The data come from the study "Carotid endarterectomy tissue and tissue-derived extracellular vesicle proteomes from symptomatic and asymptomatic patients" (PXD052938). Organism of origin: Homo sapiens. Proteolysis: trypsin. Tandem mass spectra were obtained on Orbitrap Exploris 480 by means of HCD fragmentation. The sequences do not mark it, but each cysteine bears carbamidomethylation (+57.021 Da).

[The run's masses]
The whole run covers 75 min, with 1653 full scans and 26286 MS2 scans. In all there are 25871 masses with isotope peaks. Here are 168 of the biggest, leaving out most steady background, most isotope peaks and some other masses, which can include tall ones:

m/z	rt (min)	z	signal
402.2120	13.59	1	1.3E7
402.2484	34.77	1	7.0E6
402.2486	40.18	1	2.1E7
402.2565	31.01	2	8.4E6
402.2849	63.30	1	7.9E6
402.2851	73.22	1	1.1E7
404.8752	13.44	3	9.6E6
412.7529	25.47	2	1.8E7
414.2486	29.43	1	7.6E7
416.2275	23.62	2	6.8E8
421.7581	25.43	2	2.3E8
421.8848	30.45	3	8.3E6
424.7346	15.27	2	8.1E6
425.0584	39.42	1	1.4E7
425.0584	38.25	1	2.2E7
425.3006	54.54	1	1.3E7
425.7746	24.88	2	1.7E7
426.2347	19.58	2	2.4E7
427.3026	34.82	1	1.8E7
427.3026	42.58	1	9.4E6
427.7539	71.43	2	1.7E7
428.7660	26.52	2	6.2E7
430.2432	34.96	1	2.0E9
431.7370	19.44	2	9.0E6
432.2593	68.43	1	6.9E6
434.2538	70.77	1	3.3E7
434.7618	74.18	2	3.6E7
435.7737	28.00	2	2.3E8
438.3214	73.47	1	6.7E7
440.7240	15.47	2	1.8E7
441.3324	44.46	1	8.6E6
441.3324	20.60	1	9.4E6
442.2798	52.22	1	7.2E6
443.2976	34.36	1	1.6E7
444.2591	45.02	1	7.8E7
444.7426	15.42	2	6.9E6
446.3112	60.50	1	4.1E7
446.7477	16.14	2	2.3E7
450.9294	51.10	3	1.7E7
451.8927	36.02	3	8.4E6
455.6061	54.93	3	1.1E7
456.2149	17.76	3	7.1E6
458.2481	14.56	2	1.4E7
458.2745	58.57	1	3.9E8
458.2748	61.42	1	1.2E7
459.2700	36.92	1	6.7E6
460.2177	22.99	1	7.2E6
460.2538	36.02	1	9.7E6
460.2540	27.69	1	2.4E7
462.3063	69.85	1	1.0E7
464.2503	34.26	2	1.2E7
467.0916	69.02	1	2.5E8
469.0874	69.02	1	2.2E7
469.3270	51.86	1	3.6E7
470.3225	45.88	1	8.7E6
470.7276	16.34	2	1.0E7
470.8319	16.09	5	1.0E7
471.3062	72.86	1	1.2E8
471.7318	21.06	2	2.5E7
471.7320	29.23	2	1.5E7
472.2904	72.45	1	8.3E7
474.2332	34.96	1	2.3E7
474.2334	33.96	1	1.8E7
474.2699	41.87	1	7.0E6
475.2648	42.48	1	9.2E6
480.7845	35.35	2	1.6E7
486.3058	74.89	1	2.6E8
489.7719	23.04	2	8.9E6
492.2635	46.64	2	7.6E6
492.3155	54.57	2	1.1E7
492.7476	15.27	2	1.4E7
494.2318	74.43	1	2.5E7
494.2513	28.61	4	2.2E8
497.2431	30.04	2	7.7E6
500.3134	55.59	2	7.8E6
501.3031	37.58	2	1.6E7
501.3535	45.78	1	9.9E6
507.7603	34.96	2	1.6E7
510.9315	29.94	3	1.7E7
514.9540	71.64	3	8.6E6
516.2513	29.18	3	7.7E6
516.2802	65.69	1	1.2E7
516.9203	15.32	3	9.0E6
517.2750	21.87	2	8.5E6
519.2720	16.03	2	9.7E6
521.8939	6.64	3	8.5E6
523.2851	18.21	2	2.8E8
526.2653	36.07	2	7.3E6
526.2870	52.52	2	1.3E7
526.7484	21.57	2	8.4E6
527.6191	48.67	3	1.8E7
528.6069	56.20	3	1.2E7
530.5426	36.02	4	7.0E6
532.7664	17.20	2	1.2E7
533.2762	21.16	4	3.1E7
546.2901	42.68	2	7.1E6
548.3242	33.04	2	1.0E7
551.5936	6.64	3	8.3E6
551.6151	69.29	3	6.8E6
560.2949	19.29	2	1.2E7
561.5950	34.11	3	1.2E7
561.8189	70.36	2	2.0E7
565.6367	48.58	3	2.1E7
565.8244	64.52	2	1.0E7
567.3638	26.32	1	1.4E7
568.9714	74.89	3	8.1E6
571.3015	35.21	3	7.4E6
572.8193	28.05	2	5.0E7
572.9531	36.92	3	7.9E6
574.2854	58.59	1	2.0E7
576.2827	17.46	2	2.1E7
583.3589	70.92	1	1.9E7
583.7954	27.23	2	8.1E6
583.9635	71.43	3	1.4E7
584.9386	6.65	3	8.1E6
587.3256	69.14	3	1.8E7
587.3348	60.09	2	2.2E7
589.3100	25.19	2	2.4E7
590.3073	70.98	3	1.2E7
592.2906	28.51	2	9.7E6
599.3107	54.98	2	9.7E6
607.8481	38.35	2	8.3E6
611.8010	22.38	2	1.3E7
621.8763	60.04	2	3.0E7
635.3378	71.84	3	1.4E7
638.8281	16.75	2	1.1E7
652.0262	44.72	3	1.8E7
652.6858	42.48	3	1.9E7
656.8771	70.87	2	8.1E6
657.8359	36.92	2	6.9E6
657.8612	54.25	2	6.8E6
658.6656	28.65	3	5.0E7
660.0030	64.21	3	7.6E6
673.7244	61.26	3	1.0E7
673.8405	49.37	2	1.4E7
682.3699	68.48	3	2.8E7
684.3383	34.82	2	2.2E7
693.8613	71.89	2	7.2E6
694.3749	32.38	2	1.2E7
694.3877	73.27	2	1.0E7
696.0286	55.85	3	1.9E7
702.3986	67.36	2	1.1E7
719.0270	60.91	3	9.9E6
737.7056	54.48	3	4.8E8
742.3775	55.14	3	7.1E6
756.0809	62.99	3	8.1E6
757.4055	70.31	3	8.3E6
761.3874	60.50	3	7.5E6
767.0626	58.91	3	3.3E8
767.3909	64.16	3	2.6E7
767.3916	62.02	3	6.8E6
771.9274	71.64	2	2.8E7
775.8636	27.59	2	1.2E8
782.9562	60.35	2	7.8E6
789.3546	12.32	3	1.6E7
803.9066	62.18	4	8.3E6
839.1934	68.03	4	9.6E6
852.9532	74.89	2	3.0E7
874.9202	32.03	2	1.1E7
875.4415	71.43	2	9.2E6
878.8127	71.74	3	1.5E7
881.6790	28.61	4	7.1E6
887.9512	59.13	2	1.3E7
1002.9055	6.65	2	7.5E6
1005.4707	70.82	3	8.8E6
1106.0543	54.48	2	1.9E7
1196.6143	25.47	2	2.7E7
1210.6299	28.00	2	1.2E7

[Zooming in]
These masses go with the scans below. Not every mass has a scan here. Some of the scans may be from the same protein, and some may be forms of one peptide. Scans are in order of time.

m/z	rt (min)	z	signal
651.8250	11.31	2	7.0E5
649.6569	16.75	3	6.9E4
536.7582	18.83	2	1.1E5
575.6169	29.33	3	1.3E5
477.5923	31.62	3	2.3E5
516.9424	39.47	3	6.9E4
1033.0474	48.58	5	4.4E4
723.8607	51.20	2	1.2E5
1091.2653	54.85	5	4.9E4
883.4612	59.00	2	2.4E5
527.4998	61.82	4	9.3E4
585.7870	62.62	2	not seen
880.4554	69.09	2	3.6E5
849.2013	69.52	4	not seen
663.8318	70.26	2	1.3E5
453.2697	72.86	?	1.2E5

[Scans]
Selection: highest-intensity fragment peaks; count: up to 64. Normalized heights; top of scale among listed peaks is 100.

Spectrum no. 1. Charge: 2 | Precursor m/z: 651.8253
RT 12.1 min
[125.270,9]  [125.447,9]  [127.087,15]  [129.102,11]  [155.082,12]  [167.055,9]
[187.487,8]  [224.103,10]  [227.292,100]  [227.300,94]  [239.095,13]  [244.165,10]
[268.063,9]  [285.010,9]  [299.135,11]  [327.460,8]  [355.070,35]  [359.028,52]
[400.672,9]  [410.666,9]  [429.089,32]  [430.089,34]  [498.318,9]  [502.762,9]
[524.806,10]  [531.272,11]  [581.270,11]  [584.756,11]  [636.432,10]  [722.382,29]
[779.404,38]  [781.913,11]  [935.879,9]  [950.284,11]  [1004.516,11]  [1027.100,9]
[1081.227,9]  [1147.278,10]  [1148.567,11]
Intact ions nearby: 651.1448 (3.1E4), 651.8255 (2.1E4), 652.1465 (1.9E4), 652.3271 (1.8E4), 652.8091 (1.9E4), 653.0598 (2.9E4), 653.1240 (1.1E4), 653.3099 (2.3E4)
First choice: GPSGPQGPGGPP(+15.99)GPK (prob. 0.20); else GPSGPQGP(+15.99)GGPPGPK (prob. 0.20); else something unlisted (prob. 0.60)
Same sequence; the site is what is uncertain.
Peak annotations under the best match: y9 at 779.404 | y8 at 722.382 | a2 at 127.087 | b2 at 155.082 | y11 at 1004.516 | y1-H2O at 129.102 | y13 at 1148.567 | b4 at 299.135 | y12^2 at 531.272 | b7 at 581.270 | y2 at 244.165 | b3-H2O at 224.103 | y11^2 at 502.762

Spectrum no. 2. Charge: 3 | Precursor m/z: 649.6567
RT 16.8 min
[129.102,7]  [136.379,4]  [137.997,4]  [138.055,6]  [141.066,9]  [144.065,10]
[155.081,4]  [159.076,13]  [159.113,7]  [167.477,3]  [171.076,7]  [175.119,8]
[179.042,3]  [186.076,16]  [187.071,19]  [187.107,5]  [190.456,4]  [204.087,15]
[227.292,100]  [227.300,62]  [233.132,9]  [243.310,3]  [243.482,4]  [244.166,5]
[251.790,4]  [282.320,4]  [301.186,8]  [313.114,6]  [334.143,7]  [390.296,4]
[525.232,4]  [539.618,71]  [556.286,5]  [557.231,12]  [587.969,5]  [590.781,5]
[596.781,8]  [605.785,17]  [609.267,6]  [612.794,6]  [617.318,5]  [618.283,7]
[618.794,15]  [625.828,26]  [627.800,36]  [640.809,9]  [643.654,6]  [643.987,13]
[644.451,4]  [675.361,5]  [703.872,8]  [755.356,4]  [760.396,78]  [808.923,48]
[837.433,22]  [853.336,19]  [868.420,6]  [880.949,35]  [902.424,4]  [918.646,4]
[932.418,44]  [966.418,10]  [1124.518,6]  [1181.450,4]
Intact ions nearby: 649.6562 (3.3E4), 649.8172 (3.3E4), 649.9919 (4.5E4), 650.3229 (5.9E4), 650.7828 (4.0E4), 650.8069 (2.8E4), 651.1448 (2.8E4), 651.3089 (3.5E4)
First choice: GESGPP(+15.99)GVP(+15.99)GPRGEP(+15.99)GAVGPK (prob. 0.35); else something unlisted (prob. 0.65)
Peak annotations: y16^2 at 760.396 | y17^2 at 808.923 | y19^2 at 880.949 | y13^2 at 625.828 | y18^2 at 837.433 | b2 at 187.071 | precursor-NH3^3 at 643.987 | a2 at 159.076 | y15^2 at 703.872 | y3 at 301.186 | y1-H2O at 129.102 | b4-H2O at 313.114 | precursor-H2O^3 at 643.654 | y13-NH3^2 at 617.318 | y2 at 244.166 | y14^2 at 675.361

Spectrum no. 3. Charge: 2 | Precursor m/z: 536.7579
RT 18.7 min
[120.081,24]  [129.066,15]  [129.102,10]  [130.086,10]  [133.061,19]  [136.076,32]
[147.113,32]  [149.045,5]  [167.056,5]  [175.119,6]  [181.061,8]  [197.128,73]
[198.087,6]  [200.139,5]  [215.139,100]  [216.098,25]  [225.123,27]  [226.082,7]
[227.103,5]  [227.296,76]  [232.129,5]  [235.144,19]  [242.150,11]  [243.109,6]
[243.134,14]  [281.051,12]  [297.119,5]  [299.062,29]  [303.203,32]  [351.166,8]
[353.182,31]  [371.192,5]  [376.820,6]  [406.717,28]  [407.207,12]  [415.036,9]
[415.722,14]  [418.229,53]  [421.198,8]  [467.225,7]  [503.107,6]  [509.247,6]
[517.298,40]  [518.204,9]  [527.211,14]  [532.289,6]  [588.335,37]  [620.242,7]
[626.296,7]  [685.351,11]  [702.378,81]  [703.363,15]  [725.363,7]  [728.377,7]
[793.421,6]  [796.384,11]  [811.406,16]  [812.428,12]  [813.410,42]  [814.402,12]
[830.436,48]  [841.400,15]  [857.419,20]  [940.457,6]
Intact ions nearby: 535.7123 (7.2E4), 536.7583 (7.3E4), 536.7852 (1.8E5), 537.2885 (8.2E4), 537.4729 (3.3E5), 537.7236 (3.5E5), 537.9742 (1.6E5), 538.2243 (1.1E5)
First choice: SQEM(+15.99)VHLVN (prob. 0.45); else something unlisted (prob. 0.55)
Peak annotations: b2 at 216.098 | y7 at 857.419 | y1 at 133.061 | b7^2 at 421.198 | y6 at 728.377 | b2-H2O at 198.087 | y7-CH4SO at 793.421 | b8 at 940.457 | y2 at 232.129

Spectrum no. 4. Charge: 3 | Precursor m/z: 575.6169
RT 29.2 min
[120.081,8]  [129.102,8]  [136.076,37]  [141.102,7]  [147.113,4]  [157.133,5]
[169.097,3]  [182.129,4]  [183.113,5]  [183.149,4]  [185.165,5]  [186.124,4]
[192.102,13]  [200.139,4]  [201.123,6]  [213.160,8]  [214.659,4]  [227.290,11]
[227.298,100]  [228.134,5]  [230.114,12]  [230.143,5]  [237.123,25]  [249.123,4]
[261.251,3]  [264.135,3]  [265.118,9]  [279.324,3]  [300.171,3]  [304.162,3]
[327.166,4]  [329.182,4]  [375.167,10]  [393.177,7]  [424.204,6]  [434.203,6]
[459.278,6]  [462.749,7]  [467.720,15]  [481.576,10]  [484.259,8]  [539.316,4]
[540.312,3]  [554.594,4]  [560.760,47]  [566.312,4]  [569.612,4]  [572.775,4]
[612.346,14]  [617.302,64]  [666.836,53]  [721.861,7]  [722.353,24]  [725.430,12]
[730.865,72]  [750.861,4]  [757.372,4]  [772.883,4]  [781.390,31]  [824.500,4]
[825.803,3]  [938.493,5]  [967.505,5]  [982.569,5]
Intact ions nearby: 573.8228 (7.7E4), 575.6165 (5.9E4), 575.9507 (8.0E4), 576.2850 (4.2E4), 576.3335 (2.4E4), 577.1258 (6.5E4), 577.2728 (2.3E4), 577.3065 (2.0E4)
First choice: YTQVLWSGSEDQRR (prob. 0.99)
Peak annotations: y12^2 at 730.865 | y10^2 at 617.302 | y11^2 at 666.836 | y9^2 at 560.760 | Imm-Y at 136.076 | y13^2 at 781.390 | a2 at 237.123 | y12-NH3^2 at 722.353 | y8^2 at 467.720 | internal TQ at 230.114 | b3-H2O at 375.167 | b2 at 265.118 | internal VL at 213.160 | y12-H2O^2 at 721.861 | b3 at 393.177 | y3 at 459.278 | y7^2 at 424.204 | y3^2 at 230.143 | internal QV at 228.134 | internal VL-CO at 185.165 | precursor-H2O^3 at 569.612 | internal QV-CO at 200.139 | y13-NH3^2 at 772.883 | internal TQV at 329.182 | internal LW at 300.171

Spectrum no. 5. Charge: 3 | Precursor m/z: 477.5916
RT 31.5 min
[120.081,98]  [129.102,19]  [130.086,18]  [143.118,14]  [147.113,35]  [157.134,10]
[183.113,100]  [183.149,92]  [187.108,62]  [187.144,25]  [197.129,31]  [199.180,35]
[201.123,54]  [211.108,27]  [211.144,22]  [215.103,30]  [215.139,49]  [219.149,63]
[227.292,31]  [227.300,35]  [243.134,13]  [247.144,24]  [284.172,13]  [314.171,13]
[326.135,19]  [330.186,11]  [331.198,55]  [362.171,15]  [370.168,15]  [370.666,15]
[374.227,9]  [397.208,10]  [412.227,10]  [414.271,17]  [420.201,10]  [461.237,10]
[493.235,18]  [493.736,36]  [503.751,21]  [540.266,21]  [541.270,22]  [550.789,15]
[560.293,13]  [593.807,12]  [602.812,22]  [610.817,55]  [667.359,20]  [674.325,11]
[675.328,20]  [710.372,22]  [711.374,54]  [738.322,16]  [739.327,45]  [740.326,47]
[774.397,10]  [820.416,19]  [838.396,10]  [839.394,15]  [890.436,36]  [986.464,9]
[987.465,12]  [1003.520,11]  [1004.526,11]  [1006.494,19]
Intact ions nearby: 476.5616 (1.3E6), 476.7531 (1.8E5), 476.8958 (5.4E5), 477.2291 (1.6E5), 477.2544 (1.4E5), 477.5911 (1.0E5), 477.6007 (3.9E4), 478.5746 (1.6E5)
First choice: PITIFQERDPSK (prob. 0.98)
Peak annotations: Imm-F at 120.081 | a2 at 183.149 | y3 at 331.198 | y10^2 at 610.817 | y1 at 147.113 | y4-NH3^2 at 215.103 | b2 at 211.144 | y8^2 at 503.751 | y11^2 at 667.359 | y1-H2O at 129.102 | y8 at 1006.494 | y1-NH3 at 130.086 | b9^2 at 550.789 | y3-NH3 at 314.171 | y9^2 at 560.293

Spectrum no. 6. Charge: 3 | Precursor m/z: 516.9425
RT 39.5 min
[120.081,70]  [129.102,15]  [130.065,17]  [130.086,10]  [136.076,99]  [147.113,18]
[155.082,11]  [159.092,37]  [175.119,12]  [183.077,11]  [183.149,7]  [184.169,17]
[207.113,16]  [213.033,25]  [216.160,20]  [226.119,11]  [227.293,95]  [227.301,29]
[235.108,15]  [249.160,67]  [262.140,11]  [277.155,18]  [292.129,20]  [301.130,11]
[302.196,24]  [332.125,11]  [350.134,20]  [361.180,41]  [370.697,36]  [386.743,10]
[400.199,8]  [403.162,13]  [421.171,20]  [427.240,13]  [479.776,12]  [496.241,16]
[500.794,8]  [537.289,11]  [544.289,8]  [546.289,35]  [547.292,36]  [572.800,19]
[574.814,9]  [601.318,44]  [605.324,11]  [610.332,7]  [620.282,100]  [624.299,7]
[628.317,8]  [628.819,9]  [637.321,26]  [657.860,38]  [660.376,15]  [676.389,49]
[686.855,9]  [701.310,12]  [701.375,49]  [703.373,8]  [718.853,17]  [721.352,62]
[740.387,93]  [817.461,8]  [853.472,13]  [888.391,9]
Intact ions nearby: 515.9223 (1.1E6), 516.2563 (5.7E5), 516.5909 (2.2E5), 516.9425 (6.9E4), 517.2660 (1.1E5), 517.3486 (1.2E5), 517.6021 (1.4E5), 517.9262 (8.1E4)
First choice: FSIQDADRQTVLR (prob. 0.99)
Peak annotations: Imm-F at 120.081 | y12^2 at 701.375 | y10^2 at 601.318 | y11^2 at 657.860 | a2 at 207.113 | b2 at 235.108 | y8^2 at 479.776 | y1 at 175.119 | y9^2 at 537.289 | y6^2 at 386.743
Probable second peptide in the scan: HYVYGPLPQSFDK, 3+, precursor 517.59. Ions: y1 at 147.113 | y2 at 262.140 | b2 at 301.130 | b3 at 400.199 | y4 at 496.241 | b5 at 620.282 | y5 at 624.299 | y6 at 721.352

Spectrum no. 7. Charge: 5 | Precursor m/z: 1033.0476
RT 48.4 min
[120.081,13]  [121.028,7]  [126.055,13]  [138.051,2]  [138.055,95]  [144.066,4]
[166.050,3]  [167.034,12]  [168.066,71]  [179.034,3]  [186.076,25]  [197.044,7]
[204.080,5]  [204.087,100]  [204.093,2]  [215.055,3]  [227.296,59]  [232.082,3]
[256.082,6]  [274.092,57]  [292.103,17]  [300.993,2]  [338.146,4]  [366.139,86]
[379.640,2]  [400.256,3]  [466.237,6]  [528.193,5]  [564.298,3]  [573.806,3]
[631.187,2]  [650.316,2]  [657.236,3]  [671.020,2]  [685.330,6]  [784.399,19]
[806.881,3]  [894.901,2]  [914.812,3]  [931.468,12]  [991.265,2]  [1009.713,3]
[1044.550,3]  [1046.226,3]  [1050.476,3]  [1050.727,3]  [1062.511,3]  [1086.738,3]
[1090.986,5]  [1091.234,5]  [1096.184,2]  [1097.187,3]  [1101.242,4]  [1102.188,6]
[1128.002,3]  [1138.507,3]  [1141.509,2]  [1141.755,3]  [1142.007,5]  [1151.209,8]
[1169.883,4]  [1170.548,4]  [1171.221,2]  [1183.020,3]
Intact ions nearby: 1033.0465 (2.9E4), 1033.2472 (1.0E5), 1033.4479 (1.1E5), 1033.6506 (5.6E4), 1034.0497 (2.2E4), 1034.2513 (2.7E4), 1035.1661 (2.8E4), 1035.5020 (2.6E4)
First choice: none found

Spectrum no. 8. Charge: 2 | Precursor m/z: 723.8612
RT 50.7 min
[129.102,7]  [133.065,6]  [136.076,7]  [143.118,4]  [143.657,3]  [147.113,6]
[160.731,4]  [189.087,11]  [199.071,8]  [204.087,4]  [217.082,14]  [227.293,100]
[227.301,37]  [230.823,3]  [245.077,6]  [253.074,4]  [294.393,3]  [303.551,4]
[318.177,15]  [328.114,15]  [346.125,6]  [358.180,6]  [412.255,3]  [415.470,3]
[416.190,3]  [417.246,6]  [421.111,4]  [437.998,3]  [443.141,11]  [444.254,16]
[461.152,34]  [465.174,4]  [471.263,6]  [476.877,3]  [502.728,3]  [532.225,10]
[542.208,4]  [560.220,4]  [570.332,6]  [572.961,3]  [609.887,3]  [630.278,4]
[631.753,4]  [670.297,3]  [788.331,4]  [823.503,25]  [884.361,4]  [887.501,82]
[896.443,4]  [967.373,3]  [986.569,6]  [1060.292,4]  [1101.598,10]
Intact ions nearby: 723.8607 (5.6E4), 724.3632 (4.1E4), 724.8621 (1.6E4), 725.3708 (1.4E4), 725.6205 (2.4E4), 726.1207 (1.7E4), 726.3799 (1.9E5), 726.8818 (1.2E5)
First choice: DTEDVPM(+15.99)ILVGNK (prob. 0.99)
Peak annotations: y8 at 887.501 | b4 at 461.152 | y8-CH4SO at 823.503 | y8^2 at 444.254 | y3 at 318.177 | b3-H2O at 328.114 | b2 at 217.082 | a2 at 189.087 | b4-H2O at 443.141 | y10 at 1101.598 | a5 at 532.225 | b2-H2O at 199.071 | y1-H2O at 129.102 | y1 at 147.113 | internal PM(+15.99)ILV at 570.332 | y9 at 986.569 | internal PM(+15.99)I at 358.180 | b3 at 346.125 | internal ED at 245.077 | y4 at 417.246 | internal PM(+15.99)IL at 471.263 | b5 at 560.220 | b5-H2O at 542.208 | y8-CH4SO^2 at 412.255

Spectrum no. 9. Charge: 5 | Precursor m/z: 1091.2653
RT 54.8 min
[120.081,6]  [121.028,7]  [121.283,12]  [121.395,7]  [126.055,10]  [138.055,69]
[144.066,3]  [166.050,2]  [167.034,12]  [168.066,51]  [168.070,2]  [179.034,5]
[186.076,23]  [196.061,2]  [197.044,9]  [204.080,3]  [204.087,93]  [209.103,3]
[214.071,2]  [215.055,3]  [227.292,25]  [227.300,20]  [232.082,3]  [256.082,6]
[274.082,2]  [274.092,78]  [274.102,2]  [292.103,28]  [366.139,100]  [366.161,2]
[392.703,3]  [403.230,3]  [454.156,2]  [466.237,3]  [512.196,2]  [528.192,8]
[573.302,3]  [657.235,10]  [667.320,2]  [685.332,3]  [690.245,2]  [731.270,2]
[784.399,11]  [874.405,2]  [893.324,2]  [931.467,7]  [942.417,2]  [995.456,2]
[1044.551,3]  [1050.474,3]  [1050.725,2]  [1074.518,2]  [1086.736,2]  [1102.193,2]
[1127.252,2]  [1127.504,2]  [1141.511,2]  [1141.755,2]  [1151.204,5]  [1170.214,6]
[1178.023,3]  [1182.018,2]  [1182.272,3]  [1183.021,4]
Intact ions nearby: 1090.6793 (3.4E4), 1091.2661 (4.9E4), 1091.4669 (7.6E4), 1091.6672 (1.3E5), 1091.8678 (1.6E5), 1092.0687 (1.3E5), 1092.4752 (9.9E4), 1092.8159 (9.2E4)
First choice: unidentified

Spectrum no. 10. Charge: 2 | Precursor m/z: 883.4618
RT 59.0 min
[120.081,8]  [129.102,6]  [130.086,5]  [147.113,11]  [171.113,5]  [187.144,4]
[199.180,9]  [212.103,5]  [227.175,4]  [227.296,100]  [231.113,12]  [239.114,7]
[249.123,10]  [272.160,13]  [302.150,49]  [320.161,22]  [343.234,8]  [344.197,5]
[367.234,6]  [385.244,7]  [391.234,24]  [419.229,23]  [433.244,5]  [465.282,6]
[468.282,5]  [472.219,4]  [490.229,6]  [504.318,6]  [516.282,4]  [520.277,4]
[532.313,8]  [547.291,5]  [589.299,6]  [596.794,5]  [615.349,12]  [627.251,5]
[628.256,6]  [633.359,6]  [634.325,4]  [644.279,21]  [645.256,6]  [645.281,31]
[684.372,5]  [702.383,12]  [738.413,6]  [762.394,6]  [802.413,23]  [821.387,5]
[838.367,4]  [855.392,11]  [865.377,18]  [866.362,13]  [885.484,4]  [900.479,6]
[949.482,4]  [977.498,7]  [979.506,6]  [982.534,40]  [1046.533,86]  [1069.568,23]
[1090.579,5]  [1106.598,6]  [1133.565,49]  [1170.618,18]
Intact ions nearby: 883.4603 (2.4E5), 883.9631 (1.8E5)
First choice: FTAVLTSPFPASGM(+15.99)PVK (prob. 0.98)
Peak annotations: y10 at 1046.533 | b3-H2O at 302.150 | y11 at 1133.565 | y10-CH4SO at 982.534 | a4 at 391.234 | b4 at 419.229 | y11-CH4SO at 1069.568 | y8 at 802.413 | b3 at 320.161 | y12-CH4SO at 1170.618 | internal TAV at 272.160 | b7-H2O at 702.383 | b2-H2O at 231.113 | b6-H2O at 615.349 | y1 at 147.113 | b2 at 249.123 | y3 at 343.234 | Imm-F at 120.081 | b5 at 532.313 | internal TAVL at 385.244 | a5 at 504.318 | b6 at 633.359 | y1-H2O at 129.102 | y8-CH4SO at 738.413 | y1-NH3 at 130.086 | y5 at 547.291 | internal AV at 171.113 | y9 at 949.482 | y6 at 634.325 | y9-CH4SO at 885.484

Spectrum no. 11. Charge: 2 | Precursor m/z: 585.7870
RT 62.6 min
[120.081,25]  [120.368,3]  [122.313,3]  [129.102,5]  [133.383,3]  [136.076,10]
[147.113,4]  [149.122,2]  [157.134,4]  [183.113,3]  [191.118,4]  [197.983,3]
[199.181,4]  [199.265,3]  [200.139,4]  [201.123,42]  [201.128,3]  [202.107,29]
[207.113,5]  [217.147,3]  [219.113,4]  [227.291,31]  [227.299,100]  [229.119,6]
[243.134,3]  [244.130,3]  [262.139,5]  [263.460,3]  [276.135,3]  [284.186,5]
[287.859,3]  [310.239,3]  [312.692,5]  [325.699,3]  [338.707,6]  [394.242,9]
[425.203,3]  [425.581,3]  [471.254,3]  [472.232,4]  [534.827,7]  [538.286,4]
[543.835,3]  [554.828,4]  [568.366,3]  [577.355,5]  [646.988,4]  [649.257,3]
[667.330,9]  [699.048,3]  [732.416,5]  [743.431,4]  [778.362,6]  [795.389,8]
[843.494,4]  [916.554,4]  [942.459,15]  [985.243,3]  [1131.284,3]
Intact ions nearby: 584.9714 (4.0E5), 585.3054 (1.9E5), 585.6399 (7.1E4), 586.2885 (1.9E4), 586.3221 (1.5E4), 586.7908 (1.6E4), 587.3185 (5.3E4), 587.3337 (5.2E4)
First choice: DIFQEIYDK (prob. 0.99)
Peak annotations: a2 at 201.123 | Imm-F at 120.081 | y7 at 942.459 | Imm-Y at 136.076 | y5 at 667.330 | y6 at 795.389 | y6-NH3 at 778.362 | b2 at 229.119 | y1-H2O at 129.102 | y2 at 262.139 | y1 at 147.113 | y4 at 538.286 | y3 at 425.203 | y2-H2O at 244.130

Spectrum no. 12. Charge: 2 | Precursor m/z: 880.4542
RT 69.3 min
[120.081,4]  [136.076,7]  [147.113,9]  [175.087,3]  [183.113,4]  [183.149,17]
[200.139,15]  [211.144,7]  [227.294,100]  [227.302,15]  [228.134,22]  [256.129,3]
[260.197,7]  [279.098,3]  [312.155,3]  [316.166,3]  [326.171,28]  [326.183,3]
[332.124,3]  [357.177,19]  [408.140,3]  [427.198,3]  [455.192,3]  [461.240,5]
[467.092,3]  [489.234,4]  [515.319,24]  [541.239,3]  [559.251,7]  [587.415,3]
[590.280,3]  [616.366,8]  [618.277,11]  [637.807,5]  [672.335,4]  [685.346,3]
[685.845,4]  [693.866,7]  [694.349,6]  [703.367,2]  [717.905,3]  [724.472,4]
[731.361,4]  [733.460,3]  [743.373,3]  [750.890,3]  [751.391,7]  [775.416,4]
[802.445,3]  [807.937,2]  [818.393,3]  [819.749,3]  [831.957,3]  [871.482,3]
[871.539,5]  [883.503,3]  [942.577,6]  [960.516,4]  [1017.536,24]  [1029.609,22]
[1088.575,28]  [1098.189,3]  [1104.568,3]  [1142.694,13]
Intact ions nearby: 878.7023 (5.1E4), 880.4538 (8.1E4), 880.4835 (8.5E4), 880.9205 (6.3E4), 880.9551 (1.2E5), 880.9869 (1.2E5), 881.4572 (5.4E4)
First choice: NLEW(+15.99)IAGGTWTPSALK (prob. 0.90)
Peak annotations: y11 at 1088.575 | y5 at 515.319 | y10 at 1017.536 | b2 at 228.134 | b3 at 357.177 | a2 at 200.139 | y1 at 147.113 | y6 at 616.366 | b4 at 559.251 | y2 at 260.197 | y9 at 960.516 | b5 at 672.335 | y7 at 802.445 | b4-H2O at 541.239 | b6 at 743.373 | internal PSA at 256.129

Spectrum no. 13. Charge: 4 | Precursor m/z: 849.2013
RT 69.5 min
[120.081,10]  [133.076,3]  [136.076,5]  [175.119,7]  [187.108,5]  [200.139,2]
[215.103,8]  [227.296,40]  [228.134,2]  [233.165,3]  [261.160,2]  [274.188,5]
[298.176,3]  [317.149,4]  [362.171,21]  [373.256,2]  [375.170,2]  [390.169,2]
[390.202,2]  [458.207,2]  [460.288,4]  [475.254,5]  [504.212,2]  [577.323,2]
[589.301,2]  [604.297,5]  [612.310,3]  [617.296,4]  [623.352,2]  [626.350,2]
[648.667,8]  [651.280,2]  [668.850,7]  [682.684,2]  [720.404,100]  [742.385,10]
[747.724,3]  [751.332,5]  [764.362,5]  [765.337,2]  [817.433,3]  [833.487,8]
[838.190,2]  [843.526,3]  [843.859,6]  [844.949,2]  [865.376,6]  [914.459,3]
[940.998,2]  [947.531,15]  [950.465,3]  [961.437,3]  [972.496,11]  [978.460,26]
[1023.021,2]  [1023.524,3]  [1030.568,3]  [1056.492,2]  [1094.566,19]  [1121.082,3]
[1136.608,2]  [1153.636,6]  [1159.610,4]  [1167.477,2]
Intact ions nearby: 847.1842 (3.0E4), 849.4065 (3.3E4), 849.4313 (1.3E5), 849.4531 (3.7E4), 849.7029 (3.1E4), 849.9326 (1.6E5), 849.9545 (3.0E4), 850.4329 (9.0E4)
First choice: QGLYDRLPPLPVTPGM(+15.99)EGAGVVIAVGEGVSDRK (prob. 0.60); else something unlisted (prob. 0.40)
Peak annotations: y15-NH3^2 at 720.404 | y20^2 at 972.496 | y20^3 at 648.667 | b10 at 1153.636 | Imm-Y at 136.076 | b9-NH3 at 1023.524 | y23^2 at 1121.082 | y23^3 at 747.724 | internal PVT at 298.176 | b10^2 at 577.323 | y21^2 at 1023.021 | b10-NH3 at 1136.608 | internal AGV at 228.134 | precursor-NH3^4 at 844.949
Probable second peptide in the scan: DVFLEM(+15.99)NIPYSVVR, 2+, precursor 849.43. Ions: y1 at 175.119 | b2 at 215.103 | y2 at 274.188 | b3 at 362.171 | y3 at 373.256 | y4 at 460.288 | b4 at 475.254 | b5 at 604.297 | y5 at 623.352 | b6 at 751.332 | y7 at 833.487 | b7 at 865.376 | y8 at 947.531 | b8 at 978.460 | y9 at 1094.566

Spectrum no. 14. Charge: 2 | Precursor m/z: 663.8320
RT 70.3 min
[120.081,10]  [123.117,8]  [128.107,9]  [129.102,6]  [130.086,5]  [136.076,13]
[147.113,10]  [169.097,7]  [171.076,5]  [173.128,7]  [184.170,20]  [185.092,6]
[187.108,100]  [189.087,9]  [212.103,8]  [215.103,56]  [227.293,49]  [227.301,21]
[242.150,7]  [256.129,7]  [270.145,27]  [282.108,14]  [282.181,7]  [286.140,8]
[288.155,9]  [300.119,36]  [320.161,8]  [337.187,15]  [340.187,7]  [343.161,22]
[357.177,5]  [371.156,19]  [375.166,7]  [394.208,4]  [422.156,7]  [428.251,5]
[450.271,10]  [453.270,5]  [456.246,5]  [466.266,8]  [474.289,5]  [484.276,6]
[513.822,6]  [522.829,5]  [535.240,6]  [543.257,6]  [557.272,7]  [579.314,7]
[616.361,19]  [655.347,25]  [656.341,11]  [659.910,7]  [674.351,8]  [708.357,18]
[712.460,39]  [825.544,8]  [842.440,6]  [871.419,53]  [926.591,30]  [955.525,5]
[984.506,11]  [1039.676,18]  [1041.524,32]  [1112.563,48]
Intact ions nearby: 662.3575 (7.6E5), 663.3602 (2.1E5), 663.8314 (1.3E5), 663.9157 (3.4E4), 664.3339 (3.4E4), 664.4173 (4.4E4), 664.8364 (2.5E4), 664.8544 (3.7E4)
First choice: DVAGLYEEIW(+3.99)K (prob. 0.90)
Peak annotations: a2 at 187.108 | b2 at 215.103 | y6 at 871.419 | y9 at 1112.563 | y8 at 1041.524 | b4 at 343.161 | y5 at 708.357 | y2 at 337.187 | Imm-Y at 136.076 | y7 at 984.506 | y3 at 450.271 | y1 at 147.113 | y2-NH3 at 320.161 | b3 at 286.140 | internal AGL at 242.150 | y4 at 579.314 | internal YEE at 422.156 | internal LYEE at 535.240 | y1-H2O at 129.102 | y1-NH3 at 130.086 | a5 at 428.251 | b5 at 456.246

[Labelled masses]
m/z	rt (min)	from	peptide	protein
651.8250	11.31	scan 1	GPSGPQGPGGPP(+15.99)GPK (only a guess)	COL1A1, if the peptide is right
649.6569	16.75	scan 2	GESGPP(+15.99)GVP(+15.99)GPRGEP(+15.99)GAVGPK (only a guess)	COL8A2, if the peptide is right
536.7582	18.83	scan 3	SQEM(+15.99)VHLVN (only a guess)	CD44, if the peptide is right
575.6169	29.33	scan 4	YTQVLWSGSEDQRR	ITGA3
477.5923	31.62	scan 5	PITIFQERDPSK	GAPDH
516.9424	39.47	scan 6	FSIQDADRQTVLR	PLSCR3
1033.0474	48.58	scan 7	unknown	-
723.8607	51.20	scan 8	DTEDVPM(+15.99)ILVGNK	RAP1A
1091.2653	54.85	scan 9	unknown	-
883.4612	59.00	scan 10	FTAVLTSPFPASGM(+15.99)PVK	COL8A2
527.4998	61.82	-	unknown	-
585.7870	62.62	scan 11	DIFQEIYDK	IDH1
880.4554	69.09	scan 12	NLEW(+15.99)IAGGTWTPSALK	COL6A2
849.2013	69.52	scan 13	QGLYDRLPPLPVTPGM(+15.99)EGAGVVIAVGEGVSDRK (uncertain)	VAT1, if the peptide is right
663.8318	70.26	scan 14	DVAGLYEEIW(+3.99)K	MAMDC2
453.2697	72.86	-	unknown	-